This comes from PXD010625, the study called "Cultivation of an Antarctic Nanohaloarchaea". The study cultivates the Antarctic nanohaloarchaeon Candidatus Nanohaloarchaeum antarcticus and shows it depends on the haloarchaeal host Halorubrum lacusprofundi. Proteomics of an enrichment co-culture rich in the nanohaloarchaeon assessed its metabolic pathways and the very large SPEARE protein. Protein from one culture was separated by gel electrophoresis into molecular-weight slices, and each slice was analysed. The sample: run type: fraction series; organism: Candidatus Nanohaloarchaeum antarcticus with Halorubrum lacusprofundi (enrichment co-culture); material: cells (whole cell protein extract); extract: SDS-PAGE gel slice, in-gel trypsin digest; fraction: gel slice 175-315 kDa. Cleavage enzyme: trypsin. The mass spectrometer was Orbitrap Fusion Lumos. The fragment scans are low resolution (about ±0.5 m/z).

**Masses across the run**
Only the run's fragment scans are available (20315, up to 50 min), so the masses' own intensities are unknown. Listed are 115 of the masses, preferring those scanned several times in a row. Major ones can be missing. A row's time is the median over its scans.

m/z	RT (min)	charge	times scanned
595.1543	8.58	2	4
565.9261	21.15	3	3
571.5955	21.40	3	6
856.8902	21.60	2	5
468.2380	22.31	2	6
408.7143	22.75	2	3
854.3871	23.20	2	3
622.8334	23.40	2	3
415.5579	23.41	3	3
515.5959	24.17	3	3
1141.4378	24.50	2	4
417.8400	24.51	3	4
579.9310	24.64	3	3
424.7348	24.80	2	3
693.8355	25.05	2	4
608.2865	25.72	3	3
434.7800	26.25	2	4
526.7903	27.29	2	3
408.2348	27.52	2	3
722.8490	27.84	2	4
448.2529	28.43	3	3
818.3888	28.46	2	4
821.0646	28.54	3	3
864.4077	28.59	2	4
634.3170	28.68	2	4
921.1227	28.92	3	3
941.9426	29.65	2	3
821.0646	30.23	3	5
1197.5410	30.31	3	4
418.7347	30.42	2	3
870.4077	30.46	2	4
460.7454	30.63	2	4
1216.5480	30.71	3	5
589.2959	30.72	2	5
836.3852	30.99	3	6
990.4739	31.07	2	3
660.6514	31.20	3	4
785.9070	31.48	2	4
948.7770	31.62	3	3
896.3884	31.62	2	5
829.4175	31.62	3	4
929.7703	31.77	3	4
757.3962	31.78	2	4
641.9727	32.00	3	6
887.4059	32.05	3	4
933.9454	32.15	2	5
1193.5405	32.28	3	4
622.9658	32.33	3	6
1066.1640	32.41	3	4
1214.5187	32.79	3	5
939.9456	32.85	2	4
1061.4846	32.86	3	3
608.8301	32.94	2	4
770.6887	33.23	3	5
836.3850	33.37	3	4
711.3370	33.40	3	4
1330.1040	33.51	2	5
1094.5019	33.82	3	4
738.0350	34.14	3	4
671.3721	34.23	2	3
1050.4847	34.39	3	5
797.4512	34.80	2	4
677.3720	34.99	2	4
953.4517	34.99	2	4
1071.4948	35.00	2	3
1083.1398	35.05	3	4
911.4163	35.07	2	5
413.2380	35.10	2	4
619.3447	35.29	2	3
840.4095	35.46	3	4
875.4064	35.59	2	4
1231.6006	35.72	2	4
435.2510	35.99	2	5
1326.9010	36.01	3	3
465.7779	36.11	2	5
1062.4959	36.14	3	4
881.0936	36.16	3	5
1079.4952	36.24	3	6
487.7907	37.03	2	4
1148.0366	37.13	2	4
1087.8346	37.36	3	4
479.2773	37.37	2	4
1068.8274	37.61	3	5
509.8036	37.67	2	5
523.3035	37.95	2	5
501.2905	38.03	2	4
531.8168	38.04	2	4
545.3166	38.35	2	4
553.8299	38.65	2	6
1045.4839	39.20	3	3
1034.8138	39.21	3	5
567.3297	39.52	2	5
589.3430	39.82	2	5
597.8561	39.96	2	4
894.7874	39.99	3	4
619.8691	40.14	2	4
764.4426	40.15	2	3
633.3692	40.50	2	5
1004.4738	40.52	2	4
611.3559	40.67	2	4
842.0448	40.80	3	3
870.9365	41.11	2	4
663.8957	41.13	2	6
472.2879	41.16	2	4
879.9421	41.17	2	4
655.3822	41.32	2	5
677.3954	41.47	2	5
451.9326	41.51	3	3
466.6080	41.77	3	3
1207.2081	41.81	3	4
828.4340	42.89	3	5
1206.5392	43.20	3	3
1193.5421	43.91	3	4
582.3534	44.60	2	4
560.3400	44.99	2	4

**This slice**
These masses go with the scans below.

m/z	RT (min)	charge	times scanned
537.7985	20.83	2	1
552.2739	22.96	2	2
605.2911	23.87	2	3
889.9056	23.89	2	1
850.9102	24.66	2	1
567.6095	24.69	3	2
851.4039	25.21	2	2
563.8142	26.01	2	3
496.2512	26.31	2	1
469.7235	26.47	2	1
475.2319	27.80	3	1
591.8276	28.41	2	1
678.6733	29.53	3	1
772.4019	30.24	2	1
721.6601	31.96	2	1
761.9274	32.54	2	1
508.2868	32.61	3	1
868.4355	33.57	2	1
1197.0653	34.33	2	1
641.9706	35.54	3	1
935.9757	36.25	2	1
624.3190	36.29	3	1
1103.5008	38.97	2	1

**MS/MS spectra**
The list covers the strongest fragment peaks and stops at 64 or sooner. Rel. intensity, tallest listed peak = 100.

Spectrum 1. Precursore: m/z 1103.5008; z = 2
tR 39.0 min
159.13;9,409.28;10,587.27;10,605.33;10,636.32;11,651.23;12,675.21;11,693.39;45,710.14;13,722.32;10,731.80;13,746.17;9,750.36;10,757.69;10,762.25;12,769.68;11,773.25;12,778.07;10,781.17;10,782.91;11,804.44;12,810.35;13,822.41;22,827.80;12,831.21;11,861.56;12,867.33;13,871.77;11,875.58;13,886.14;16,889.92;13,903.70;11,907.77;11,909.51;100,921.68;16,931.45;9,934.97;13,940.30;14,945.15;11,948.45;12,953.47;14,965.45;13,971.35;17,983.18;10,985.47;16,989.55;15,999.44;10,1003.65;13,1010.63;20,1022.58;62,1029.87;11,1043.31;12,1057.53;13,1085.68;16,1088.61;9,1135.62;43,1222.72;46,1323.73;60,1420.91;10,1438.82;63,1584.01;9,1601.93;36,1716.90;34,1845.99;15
Hits:
  SSWEDYDTSLISEGGGIFSR (0.99)
Ion assignments: y3 +FSR (409.28); y6 +GGI (636.32); y7 +G (693.39); y8 +E (822.41); y9 +S (909.51); y10 +I (1022.58); y11 +L (1135.62); y12 +S (1222.72); y13 +T (1323.73); y14 +D (1438.82); y15 +Y (1601.93); y16 +D (1716.90); y17 +E (1845.99); b5 (605.33); y8-H2O (804.44); b5-H2O (587.27); b6-H2O (750.36); imm W (159.13)

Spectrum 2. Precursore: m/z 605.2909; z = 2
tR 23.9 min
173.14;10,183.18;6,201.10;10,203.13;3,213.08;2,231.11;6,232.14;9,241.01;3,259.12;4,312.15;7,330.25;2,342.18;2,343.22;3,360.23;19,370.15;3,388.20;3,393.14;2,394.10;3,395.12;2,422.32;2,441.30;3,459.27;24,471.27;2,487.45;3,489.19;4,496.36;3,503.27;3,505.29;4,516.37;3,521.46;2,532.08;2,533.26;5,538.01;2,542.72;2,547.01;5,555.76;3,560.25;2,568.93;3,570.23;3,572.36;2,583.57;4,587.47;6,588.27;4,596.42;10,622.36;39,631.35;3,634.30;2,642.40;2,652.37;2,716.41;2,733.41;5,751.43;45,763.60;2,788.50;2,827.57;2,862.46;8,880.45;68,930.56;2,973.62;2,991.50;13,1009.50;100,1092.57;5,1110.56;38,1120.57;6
Hits:
  VTEEEYVQGR (0.99)
Ion assignments: y2 +GR (232.14); y3 +Q (360.23); y5 +YV (622.36); y6 +E (751.43); y7 +E (880.45); y8 +E (1009.50); y8++ (505.29); y9 +T (1110.56); y9++ (555.76); b2 +VT (201.10); b5 +EEE (588.27); y3-NH3 (343.22); y7-H2O (862.46); y8-H2O (991.50); y9-H2O (1092.57); b2-H2O (183.18); b3-H2O (312.15); b5-H2O (570.23); a2 (173.14); b4 or y4 (459.27); prec-H2O++ (596.42)

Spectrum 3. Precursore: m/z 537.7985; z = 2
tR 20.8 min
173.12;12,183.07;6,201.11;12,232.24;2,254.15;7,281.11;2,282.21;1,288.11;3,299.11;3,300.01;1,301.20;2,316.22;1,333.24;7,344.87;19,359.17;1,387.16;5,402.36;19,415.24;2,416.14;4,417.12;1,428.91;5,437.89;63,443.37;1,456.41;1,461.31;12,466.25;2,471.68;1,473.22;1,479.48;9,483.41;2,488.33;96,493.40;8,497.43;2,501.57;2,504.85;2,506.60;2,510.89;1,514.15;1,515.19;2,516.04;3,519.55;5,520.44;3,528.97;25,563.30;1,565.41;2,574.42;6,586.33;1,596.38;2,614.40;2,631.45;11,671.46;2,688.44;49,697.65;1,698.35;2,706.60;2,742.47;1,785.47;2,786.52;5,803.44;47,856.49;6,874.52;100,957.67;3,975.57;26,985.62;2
Hits:
  VTADGGLKTGR (0.99)
Ion assignments: y3 +TGR (333.24); y4 +K (461.31); y5 +L (574.42); y6 +G (631.45); y7 +G (688.44); y7++ (344.87); y8 +D (803.44); y8++ (402.36); y9 +A (874.52); y9++ (437.89); y10 +T (975.57); y10++ (488.33); b2 +VT (201.11); b4 +AD (387.16); b8 (742.47); y8-NH3 (786.52); y9-H2O (856.49); y10-H2O (957.67); y10-H2O++ (479.48); b2-H2O (183.07); b3-H2O (254.15); a2 (173.12); prec-H2O++ (528.97)

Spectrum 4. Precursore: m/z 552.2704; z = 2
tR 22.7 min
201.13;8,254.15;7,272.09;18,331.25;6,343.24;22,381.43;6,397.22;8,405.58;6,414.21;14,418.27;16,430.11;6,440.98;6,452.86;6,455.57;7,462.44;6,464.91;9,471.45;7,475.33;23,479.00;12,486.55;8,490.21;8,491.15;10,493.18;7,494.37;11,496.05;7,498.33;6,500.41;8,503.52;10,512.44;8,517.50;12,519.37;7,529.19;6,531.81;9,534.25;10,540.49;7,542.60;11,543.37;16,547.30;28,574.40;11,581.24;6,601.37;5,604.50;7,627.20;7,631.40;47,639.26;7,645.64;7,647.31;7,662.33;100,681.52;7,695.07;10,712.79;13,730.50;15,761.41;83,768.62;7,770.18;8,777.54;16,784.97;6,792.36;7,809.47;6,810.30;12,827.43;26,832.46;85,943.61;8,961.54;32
Hits:
  AAEAVDESVGR (0.99)
Ion assignments: y3 +VGR (331.25); y4 +S (418.27); y5 +E (547.30); y6 +D (662.33); y7 +V (761.41); y8 +A (832.46); y9 +E (961.54); b3 +AAE (272.09); b4 +A (343.24); b3-H2O (254.15); prec-H2O++ (543.37)

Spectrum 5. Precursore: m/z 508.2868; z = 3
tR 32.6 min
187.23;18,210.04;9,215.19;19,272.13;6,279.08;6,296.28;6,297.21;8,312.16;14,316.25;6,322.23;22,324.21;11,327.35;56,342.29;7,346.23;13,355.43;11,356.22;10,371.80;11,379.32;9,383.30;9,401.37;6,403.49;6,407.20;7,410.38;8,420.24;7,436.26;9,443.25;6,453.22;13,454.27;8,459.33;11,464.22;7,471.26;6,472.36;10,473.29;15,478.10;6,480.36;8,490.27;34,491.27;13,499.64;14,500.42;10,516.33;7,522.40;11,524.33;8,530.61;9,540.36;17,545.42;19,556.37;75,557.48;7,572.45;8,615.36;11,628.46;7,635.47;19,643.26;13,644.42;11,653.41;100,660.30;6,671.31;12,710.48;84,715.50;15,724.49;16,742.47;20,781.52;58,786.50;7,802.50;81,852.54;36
Hits:
  ELVESLAAGPPIAQK (0.99)
Ion assignments: y3 +AQK (346.23); y4 +I (459.33); y5 +P (556.37); y6 +P (653.41); y6++ (327.35); y7 +G (710.48); y8 +A (781.52); y9 +A (852.54); b3 +ELV (342.29); b4 +E (471.26); b6 +SL (671.31); b7 +A (742.47); b7++ (371.80); b8++ +A (407.20); y6-H2O (635.47); b3-H2O (324.21); a2 (215.19); a4 (443.25); y5 iso1 (557.48)

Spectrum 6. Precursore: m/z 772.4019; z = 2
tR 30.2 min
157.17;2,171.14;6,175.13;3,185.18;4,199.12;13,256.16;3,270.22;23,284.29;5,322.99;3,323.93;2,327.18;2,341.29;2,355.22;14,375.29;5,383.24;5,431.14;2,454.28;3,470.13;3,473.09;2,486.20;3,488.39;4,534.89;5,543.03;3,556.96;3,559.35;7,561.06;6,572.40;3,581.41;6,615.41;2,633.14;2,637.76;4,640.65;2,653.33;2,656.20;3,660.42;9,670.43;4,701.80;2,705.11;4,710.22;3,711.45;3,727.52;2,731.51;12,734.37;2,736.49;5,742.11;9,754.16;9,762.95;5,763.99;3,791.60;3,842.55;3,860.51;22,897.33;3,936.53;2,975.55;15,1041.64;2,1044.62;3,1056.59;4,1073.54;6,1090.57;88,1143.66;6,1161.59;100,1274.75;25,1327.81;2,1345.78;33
Hits:
  VVALAN[Deamidated]DEATAIAER (0.99)
Ion assignments: y1 +R (175.13); y3 +AE (375.29); y4 +I (488.39); y5 +A (559.35); y6 +T (660.42); y7 +A (731.51); y8 +E (860.51); y9 +D (975.55); y10 +N[Deamidated] (1090.57); y11 +A (1161.59); y11++ (581.41); y12 +L (1274.75); y13 +A (1345.78); b2 +VV (199.12); b3 +A (270.22); b4 +L (383.24); b5 +A (454.28); b11 (1056.59); y1-H2O (157.17); y8-H2O (842.55); y10-NH3 (1073.54); y11-H2O (1143.66); a2 (171.14); a4 (355.22)

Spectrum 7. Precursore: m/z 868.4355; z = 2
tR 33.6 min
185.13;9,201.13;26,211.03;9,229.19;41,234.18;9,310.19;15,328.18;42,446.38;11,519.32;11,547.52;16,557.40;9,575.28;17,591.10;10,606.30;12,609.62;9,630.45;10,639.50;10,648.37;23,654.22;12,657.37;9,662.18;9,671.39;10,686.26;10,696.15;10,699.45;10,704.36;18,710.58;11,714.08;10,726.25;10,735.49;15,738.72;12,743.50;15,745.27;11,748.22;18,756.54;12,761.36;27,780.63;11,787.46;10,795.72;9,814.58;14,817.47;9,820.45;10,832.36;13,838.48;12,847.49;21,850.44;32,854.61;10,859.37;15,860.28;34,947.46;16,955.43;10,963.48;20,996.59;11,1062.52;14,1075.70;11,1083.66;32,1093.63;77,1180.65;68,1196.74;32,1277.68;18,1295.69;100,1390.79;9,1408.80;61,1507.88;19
Hits:
  EVVLDSPEYEEIVSK (0.99)
Ion assignments: y2 +SK (234.18); y4 +IV (446.38); y5 +E (575.28); y6 +E (704.36); y8 +EY (996.59); y9 +P (1093.63); y9++ (547.52); y10 +S (1180.65); y10++ (591.10); y11 +D (1295.69); y11++ (648.37); y12 +L (1408.80); y13 +V (1507.88); b2 +EV (229.19); b3 +V (328.18); y5-H2O (557.40); y7-NH3 (850.44); y11-H2O (1277.68); b3-H2O (310.19); a2 (201.13); prec-H2O++ (859.37)

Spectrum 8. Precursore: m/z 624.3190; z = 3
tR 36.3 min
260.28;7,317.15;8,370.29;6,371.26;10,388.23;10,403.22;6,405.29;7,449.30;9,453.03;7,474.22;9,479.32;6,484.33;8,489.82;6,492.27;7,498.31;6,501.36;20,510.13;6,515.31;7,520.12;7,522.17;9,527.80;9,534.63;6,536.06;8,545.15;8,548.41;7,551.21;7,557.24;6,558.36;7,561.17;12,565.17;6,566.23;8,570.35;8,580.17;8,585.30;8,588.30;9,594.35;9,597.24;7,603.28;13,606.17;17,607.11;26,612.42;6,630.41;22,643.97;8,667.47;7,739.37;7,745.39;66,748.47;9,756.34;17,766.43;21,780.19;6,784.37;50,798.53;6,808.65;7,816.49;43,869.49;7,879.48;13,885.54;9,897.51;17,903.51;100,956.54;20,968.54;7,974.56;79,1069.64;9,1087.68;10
Hits:
  FGVTSEYLASADELQIK (0.99)
Ion assignments: y2 +IK (260.28); y3 +Q (388.23); y4 +L (501.36); y5 +E (630.41); y6 +D (745.39); y7 +A (816.49); y8 +S (903.51); y9 +A (974.56); y10 +L (1087.68); b4 (405.29); b5 +S (492.27); b7 +EY (784.37); b8 +L (897.51); b8++ (449.30); b9 +A (968.54); y3-H2O (370.29); y3-NH3 (371.26); y4-NH3 (484.33); y7-H2O (798.53); y8-H2O (885.54); y9-H2O (956.54); y10-H2O (1069.64); b5-H2O (474.22); b6-H2O (603.28); b7-H2O (766.43); b8-H2O (879.48); a7 (756.34)

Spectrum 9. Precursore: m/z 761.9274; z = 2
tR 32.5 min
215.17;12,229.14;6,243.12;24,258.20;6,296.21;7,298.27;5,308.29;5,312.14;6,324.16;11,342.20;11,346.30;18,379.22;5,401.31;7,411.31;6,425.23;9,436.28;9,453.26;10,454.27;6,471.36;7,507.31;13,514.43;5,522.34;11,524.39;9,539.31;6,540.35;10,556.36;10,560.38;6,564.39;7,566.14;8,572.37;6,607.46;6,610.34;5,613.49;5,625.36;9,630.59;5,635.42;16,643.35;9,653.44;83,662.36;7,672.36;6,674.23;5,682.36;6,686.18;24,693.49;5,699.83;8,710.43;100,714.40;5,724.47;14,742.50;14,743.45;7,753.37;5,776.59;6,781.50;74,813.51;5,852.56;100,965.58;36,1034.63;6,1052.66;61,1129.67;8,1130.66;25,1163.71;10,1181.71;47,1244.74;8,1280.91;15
Same neutral mass as scan 5, at another charge and at about the same time. The peaks in common include that scan's b4, b7, y3, y5, y6, y7, y8 and y9.
Hits:
  ELVESLAAGPPIAQK (0.99)
Ion assignments: y3 +AQK (346.30); y5 +PI (556.36); y6 +P (653.44); y7 +G (710.43); y8 +A (781.50); y9 +A (852.56); y10 +L (965.58); y11 +S (1052.66); y12 +E (1181.71); y13 +V (1280.91); b2 +EL (243.12); b3 +V (342.20); b4 +E (471.36); b7 +SLA (742.50); b8 +A (813.51); y2-NH3 (258.20); y5-NH3 (539.31); y6-H2O (635.42); y7-NH3 (693.49); y11-H2O (1034.63); y12-H2O (1163.71); b3-H2O (324.16); b4-H2O (453.26); b5-H2O (540.35); b7-H2O (724.47); a2 (215.17); a6 (643.35); a7 (714.40); b7 iso1 (743.45)

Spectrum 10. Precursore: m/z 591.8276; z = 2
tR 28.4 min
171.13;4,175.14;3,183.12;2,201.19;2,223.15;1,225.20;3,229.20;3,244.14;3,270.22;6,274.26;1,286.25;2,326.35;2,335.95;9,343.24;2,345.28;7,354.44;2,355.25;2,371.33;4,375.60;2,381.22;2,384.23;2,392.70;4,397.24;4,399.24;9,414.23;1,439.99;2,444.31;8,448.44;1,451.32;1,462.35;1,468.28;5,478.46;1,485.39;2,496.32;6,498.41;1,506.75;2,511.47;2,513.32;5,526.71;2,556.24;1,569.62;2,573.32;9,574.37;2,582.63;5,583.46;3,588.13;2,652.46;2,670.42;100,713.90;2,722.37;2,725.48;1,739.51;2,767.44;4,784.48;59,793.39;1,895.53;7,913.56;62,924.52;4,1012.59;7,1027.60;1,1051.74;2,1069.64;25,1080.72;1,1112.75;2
Hits:
  LGVENPEVAVR (0.99)
Ion assignments: y1 +R (175.14); y2 +V (274.26); y3 +A (345.28); y4 +V (444.31); y5 +E (573.32); y6 +P (670.42); y6++ (335.95); y7 +N (784.48); y7++ (392.70); y8 +E (913.56); y9 +V (1012.59); y9++ (506.75); y10 +G (1069.64); b2 +LG (171.13); b3 +V (270.22); b4 +E (399.24); b5 +N (513.32); y7-NH3 (767.44); y8-H2O (895.53); b4-H2O (381.22); b5-NH3 (496.32); a4 (371.33); a5 (485.39); y5 iso1 (574.37)

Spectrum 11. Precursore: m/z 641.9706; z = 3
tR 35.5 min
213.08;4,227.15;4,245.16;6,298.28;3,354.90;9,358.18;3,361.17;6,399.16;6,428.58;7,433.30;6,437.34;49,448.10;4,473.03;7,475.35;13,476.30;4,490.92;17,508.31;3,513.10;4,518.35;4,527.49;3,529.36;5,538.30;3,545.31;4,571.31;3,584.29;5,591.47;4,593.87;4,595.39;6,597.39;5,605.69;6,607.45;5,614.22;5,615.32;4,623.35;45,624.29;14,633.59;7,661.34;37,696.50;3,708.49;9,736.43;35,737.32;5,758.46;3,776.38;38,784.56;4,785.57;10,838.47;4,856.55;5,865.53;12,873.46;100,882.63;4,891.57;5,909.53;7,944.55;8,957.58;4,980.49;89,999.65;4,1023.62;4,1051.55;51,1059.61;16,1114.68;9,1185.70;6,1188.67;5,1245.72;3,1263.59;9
Hits:
  [Carbamidomethyl]-FRDFIEDAPDWNVSR (0.55)
  FRD[Carbamidomethyl]FIEDAPDWNVSR (0.20)
Ion assignments, assuming the first: y4 (475.35); y5 +W (661.34); y6 +D (776.38); y7 +P (873.46); y7++ (437.34); y8 +A (944.55); y8++ (473.03); y9 +D (1059.61); y10 +E (1188.67); b4 (623.35); b5 +I (736.43); b6 +E (865.53); b6++ (433.30); b7 +D (980.49); b7++ (490.92); b8 +A (1051.55); b10 +PD (1263.59); y2-NH3 (245.16); y6-H2O (758.46); a5 (708.49); b4 iso1 (624.29); b5 iso1 (737.32)

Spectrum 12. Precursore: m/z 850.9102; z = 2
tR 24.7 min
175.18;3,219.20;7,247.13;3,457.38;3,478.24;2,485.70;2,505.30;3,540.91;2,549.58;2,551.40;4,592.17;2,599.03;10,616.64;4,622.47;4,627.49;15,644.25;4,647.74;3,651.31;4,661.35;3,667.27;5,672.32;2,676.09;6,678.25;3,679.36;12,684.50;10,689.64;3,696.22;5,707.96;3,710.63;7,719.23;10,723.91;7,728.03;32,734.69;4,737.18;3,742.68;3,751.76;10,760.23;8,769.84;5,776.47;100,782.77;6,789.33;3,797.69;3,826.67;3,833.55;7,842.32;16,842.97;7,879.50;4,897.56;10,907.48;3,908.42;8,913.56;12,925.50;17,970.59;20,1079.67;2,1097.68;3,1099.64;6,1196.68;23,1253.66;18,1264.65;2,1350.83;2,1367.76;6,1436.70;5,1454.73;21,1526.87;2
Hits:
  FVSNGPEGHPGANYVR (0.99)
Ion assignments: y1 +R (175.18); y4 +NYV (551.40); y5 +A (622.47); y6 +G (679.36); y7 +P (776.47); y8 +H (913.56); y8++ (457.38); y9 +G (970.59); y10 +E (1099.64); y11 +P (1196.68); y11++ (599.03); y12 +G (1253.66); y12++ (627.49); y13 +N (1367.76); y13++ (684.50); y14 +S (1454.73); y14++ (728.03); b2 +FV (247.13); b5 +SNG (505.30); b9 (925.50); b11 +PG (1079.67); b13 +AN (1264.65); b15 +YV (1526.87); y6-H2O (661.35); y14-H2O (1436.70); b9-H2O (907.48); b9-NH3 (908.42); a2 (219.20); a9 (897.56)

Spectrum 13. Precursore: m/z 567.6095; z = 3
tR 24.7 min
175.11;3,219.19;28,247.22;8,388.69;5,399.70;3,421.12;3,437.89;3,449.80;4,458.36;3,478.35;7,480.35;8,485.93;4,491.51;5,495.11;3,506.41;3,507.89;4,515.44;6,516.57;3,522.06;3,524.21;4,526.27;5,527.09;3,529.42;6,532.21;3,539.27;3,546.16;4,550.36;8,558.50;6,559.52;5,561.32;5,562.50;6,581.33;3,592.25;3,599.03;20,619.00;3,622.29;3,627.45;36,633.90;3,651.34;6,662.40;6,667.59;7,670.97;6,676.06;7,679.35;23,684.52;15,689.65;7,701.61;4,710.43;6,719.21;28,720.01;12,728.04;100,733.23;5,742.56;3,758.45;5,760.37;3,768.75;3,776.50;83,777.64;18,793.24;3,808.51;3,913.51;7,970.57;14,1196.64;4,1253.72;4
Same neutral mass as scan 12, at another charge and at about the same time. Shared peaks include scan 12's y8, y9, y11, y11++, y12, y12++, y13++ and y14++.
Hits:
  FVSNGPEGHPGANYVR (0.99)
Ion assignments: y1 +R (175.11); y6 (679.35); y7 +P (776.50); y8 +H (913.51); y9 +G (970.57); y10++ +E (550.36); y11 +P (1196.64); y11++ (599.03); y12 +G (1253.72); y12++ (627.45); y13++ +N (684.52); y14++ +S (728.04); b2 +FV (247.22); y6-NH3 (662.40); y7-H2O (758.45); a2 or y3++ (219.19); y14-H2O++ or y14-NH3++ (719.21)

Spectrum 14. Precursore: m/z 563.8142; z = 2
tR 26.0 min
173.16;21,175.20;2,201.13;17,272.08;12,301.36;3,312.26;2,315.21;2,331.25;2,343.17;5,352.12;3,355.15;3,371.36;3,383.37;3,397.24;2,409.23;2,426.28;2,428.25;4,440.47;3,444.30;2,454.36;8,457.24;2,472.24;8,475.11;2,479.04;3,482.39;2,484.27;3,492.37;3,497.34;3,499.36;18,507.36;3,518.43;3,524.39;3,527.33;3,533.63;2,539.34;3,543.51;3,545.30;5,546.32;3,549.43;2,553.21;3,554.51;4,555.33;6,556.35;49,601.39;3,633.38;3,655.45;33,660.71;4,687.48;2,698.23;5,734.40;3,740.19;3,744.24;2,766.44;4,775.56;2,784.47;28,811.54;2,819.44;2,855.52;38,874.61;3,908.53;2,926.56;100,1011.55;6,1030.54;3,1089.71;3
Hits:
  TVAAEVGPAGVR (0.99)
Ion assignments: y1 +R (175.20); y3 +GV (331.25); y5 +PA (499.36); y6 +G (556.35); y7 +V (655.45); y8 +E (784.47); y9 +A (855.52); y9++ (428.25); y10 +A (926.56); b2 +TV (201.13); b3 +A (272.08); b4 +A (343.17); b5 +E (472.24); y5-NH3 (482.39); y6-NH3 (539.34); y8-H2O (766.44); y10-H2O (908.53); a2 (173.16); a4 (315.21); a5 (444.30)

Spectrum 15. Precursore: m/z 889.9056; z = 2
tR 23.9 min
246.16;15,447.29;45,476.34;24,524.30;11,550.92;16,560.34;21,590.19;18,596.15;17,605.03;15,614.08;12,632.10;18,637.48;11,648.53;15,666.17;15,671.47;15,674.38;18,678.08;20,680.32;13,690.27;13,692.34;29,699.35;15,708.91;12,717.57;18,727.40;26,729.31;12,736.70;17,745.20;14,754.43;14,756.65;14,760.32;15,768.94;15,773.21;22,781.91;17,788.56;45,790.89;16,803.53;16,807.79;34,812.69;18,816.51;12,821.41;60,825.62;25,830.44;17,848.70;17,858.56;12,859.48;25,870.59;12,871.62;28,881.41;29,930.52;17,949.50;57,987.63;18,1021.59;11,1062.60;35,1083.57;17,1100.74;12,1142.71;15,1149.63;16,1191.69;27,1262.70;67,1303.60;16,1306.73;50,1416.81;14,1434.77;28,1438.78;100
Hits:
  [Acetyl]-SSQQDELKETDTEAR (0.99)
Ion assignments: y2 +AR (246.16); y4 +TE (476.34); y6 +TD (692.34); y7 +E (821.41); y8 +K (949.50); y9 +L (1062.60); y10 +E (1191.69); y11 +D (1306.73); y12 +Q (1434.77); y13++ +Q (781.91); y14++ +S (825.62); b7 (830.44); b11 (1303.60); y6-H2O (674.38); b6-H2O (699.35); a5 (560.34); a8 (930.52)

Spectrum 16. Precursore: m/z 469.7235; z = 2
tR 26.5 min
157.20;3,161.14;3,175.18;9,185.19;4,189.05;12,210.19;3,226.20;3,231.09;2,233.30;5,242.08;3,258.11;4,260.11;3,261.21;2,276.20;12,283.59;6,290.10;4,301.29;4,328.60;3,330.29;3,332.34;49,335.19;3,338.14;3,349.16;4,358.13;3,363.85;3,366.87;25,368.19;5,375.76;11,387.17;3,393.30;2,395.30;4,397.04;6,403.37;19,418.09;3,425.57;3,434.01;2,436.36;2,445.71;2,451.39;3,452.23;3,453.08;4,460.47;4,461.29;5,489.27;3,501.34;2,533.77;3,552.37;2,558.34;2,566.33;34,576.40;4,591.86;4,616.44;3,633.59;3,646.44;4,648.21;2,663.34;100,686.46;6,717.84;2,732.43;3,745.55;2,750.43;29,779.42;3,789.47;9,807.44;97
Hits:
  MGSPYLDR (0.99)
Ion assignments: y1 +R (175.18); y2 +D (290.10); y3 +L (403.37); y4 +Y (566.33); y5 +P (663.34); y5++ (332.34); y6 +S (750.43); y6++ (375.76); y7 +G (807.44); b2 +MG (189.05); b3 +S (276.20); y6-H2O (732.43); y6-H2O++ (366.87); y7-H2O (789.47); b3-H2O (258.11); a2 (161.14)

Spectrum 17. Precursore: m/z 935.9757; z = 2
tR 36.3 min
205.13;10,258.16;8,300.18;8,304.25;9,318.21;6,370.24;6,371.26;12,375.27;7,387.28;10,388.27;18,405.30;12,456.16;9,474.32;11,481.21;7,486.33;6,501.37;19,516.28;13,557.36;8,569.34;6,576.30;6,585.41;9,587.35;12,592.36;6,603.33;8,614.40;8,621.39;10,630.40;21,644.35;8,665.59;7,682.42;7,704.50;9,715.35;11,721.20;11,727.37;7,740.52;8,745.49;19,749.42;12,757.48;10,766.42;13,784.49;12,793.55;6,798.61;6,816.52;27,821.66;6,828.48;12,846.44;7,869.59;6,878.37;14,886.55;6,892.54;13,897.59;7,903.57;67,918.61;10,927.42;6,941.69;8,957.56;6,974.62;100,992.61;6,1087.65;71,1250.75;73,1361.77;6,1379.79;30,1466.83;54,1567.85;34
The same neutral mass as scan 8, at another charge and at about the same time. The peaks in common include that scan's y3, y4, y5, y6, y7, y8, y9 and y10.
Hits:
  FGVTSEYLASADELQIK (0.99)
Ion assignments: y3 +QIK (388.27); y4 +L (501.37); y5 +E (630.40); y6 +D (745.49); y7 +A (816.52); y8 +S (903.57); y9 +A (974.62); y10 +L (1087.65); y11 +Y (1250.75); y12 +E (1379.79); y13 +S (1466.83); y14 +T (1567.85); b2 +FG (205.13); b3 +V (304.25); b4 +T (405.30); b6 +SE (621.39); b8 +YL (897.59); y3-H2O (370.24); y3-NH3 (371.26); y7-H2O (798.61); y8-NH3 (886.55); y9-NH3 (957.56); y12-H2O (1361.77); b4-H2O (387.28); b5-H2O (474.32); b6-H2O (603.33); b7-H2O (766.42); a8 (869.59); b7 or y14++ (784.49)

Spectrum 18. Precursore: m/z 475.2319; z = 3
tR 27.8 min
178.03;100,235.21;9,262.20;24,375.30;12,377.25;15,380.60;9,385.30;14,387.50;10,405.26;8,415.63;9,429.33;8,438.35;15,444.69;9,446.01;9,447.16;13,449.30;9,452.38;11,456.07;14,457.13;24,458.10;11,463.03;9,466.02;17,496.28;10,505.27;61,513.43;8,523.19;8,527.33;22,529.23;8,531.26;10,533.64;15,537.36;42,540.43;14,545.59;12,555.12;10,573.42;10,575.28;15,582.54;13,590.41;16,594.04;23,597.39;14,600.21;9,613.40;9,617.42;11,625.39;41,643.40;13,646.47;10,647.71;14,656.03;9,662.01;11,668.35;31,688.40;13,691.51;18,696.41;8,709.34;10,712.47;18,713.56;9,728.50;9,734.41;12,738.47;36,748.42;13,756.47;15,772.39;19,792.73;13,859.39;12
Hits:
  EDIRELYGADSR (0.99)
Ion assignments: y2 +SR (262.20); y3 +D (377.25); y5 +GA (505.27); y6 +Y (668.35); y10++ (590.41); b5 (643.40); b6 +L (756.47); b11++ (625.39); b4-H2O (496.28); b6-H2O (738.47)

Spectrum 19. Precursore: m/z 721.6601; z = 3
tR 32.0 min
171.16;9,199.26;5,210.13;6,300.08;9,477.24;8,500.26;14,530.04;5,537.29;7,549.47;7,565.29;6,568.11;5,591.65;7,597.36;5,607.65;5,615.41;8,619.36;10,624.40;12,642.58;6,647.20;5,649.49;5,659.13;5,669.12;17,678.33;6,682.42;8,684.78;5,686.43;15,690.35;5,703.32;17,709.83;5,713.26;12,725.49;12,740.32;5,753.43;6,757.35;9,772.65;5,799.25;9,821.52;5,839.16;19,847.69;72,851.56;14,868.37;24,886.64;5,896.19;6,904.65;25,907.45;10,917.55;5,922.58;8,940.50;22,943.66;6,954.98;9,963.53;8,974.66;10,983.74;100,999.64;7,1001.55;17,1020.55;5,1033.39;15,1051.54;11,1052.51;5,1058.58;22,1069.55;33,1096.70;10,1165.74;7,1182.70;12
Hits:
  QYM[Oxidation]DAGADIIETNTFNSTR (0.99)
Ion assignments: y4 (477.24); y5 +F (624.40); y6 +T (725.49); y8 +TN (940.50); y9 +E (1069.55); y10 +I (1182.70); b6 (682.42); b7 +A (753.43); b8 +D (868.37); y7-H2O (821.52); y8-H2O (922.58); y9-H2O (1051.54); b4-NH3 (537.29)

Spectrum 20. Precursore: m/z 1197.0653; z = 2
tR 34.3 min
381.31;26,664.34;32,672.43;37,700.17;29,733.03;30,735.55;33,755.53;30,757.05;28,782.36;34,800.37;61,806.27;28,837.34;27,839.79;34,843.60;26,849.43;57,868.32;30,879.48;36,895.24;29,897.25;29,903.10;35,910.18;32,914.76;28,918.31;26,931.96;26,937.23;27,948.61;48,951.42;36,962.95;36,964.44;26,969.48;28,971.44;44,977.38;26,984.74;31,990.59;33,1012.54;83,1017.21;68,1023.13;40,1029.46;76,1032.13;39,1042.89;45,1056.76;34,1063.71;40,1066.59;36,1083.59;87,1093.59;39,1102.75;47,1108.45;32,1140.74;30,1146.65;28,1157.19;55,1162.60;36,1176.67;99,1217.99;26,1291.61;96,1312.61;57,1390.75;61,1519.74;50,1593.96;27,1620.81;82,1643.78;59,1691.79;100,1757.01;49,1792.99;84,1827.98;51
Hits:
  APLVGYTATEVDFGGDQPDDVAR (0.99)
Ion assignments: y6 (672.43); y7 +Q (800.37); y10 +GGD (1029.46); y11 +F (1176.67); y12 +D (1291.61); y13 +V (1390.75); y14 +E (1519.74); y15 +T (1620.81); y16 +A (1691.79); y17 +T (1792.99); y17++ (897.25); y20++ +VGY (1056.76); b4 (381.31); b11 (1102.75); b16 (1593.96); y18-H2O++ (969.48); b8-H2O (755.53)

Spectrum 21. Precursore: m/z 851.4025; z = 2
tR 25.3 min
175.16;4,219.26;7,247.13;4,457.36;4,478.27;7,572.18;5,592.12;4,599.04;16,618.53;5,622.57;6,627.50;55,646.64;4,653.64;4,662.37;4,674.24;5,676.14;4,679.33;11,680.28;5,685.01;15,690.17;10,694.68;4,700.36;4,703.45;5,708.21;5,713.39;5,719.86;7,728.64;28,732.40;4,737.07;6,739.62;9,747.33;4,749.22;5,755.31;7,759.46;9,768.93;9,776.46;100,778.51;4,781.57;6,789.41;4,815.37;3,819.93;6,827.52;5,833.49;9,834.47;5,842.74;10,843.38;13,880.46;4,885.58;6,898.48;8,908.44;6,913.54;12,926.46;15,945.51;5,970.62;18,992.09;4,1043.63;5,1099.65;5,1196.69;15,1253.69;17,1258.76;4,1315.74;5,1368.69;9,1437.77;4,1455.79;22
Against scan 13, the neutral mass is about 0.98 Da heavier. Recurring here: scan 13's y7, y8, y9, y11, y11++, y12, y12++ and y13++.
Hits:
  FVSN[Deamidated]GPEGHPGANYVR (0.99)
Ion assignments: y1 +R (175.16); y6 (679.33); y7 +P (776.46); y8 +H (913.54); y8++ (457.36); y9 +G (970.62); y10 +E (1099.65); y11 +P (1196.69); y11++ (599.04); y12 +G (1253.69); y12++ (627.50); y13 +N[Deamidated] (1368.69); y13++ (685.01); y14 +S (1455.79); y14++ (728.64); b2 +FV (247.13); b7 (732.40); b8 +G (789.41); b9 +H (926.46); y6-NH3 (662.37); y7-NH3 (759.46); y14-H2O (1437.77); y15-H2O++ (768.93); b9-H2O (908.44); a2 (219.26); a5 (478.27); a9 (898.48); prec-H2O++ (842.74); prec-NH3++ (843.38); y6 iso1 (680.28)

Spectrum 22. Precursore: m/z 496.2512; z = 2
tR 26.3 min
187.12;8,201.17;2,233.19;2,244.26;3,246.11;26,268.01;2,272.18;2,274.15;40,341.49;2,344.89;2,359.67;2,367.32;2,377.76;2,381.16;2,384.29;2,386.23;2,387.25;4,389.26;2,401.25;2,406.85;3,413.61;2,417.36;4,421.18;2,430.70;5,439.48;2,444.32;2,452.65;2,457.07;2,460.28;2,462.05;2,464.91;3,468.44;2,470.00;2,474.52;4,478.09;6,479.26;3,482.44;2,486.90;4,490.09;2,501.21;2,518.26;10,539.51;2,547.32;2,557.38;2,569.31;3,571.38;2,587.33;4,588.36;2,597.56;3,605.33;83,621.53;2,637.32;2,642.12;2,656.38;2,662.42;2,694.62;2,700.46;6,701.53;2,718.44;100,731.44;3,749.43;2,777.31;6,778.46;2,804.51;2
Hits:
  SWISTQNR (0.90)
Ion assignments: y3 +QNR (417.36); y4 +T (518.26); y5 +S (605.33); y6 +I (718.44); b2 +SW (274.15); b3 +I (387.25); y2-NH3 (272.18); y5-H2O (587.33); y6-H2O (700.46); b5-H2O (557.38); a2 (246.11); y6-H2O iso1 (701.53)

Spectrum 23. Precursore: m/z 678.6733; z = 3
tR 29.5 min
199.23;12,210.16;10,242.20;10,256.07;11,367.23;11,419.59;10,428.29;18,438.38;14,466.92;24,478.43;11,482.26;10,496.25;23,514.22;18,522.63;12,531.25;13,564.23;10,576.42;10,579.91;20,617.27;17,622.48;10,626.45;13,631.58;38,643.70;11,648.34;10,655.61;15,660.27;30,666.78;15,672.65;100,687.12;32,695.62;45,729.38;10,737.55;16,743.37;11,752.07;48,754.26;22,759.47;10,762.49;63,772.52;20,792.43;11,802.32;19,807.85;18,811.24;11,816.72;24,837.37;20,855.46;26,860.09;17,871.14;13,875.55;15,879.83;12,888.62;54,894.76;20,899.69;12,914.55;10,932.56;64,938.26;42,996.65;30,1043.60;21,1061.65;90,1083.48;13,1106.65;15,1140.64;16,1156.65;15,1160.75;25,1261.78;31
Hits:
  QEGSELQTVEGIGEKTAEK picked at isotope +1 (0.99)
Ion assignments: y5 (576.42); y7 +GE (762.49); y8 +I (875.55); y8++ (438.38); y9 +G (932.56); y9++ (466.92); y10 +E (1061.65); y11 +V (1160.75); y12 +T (1261.78); y12++ (631.58); y13++ +Q (695.62); y14++ +L (752.07); y15++ +E (816.72); y16++ +S (860.09); y17++ +G (888.62); b5 (531.25); b7 +LQ (772.52); b11++ (579.91); b14++ +IGE (729.38); y9-H2O (914.55); y10-H2O (1043.60); b5-NH3 (514.22); b6-H2O (626.45); b8-H2O (855.46); b11-H2O (1140.64); b17++ or y17-H2O++ (879.83); prec-H2O+++ (672.65)

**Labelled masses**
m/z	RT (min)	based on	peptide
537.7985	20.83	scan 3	VTADGGLKTGR
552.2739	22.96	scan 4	AAEAVDESVGR
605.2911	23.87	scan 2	VTEEEYVQGR
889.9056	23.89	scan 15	[Acetyl]-SSQQDELKETDTEAR
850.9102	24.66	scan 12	FVSNGPEGHPGANYVR
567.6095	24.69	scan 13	FVSNGPEGHPGANYVR
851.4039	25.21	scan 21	FVSN[Deamidated]GPEGHPGANYVR
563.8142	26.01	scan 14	TVAAEVGPAGVR
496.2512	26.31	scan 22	SWISTQNR
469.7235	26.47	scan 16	MGSPYLDR
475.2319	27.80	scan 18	EDIRELYGADSR
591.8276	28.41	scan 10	LGVENPEVAVR
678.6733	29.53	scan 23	QEGSELQTVEGIGEKTAEK picked at isotope +1
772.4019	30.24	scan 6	VVALAN[Deamidated]DEATAIAER
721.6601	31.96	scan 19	QYM[Oxidation]DAGADIIETNTFNSTR
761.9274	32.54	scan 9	ELVESLAAGPPIAQK
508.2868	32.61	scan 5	ELVESLAAGPPIAQK
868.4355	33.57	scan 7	EVVLDSPEYEEIVSK
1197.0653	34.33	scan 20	APLVGYTATEVDFGGDQPDDVAR
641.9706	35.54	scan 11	[Carbamidomethyl]-FRDFIEDAPDWNVSR (uncertain)
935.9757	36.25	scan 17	FGVTSEYLASADELQIK
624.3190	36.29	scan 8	FGVTSEYLASADELQIK
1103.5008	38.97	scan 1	SSWEDYDTSLISEGGGIFSR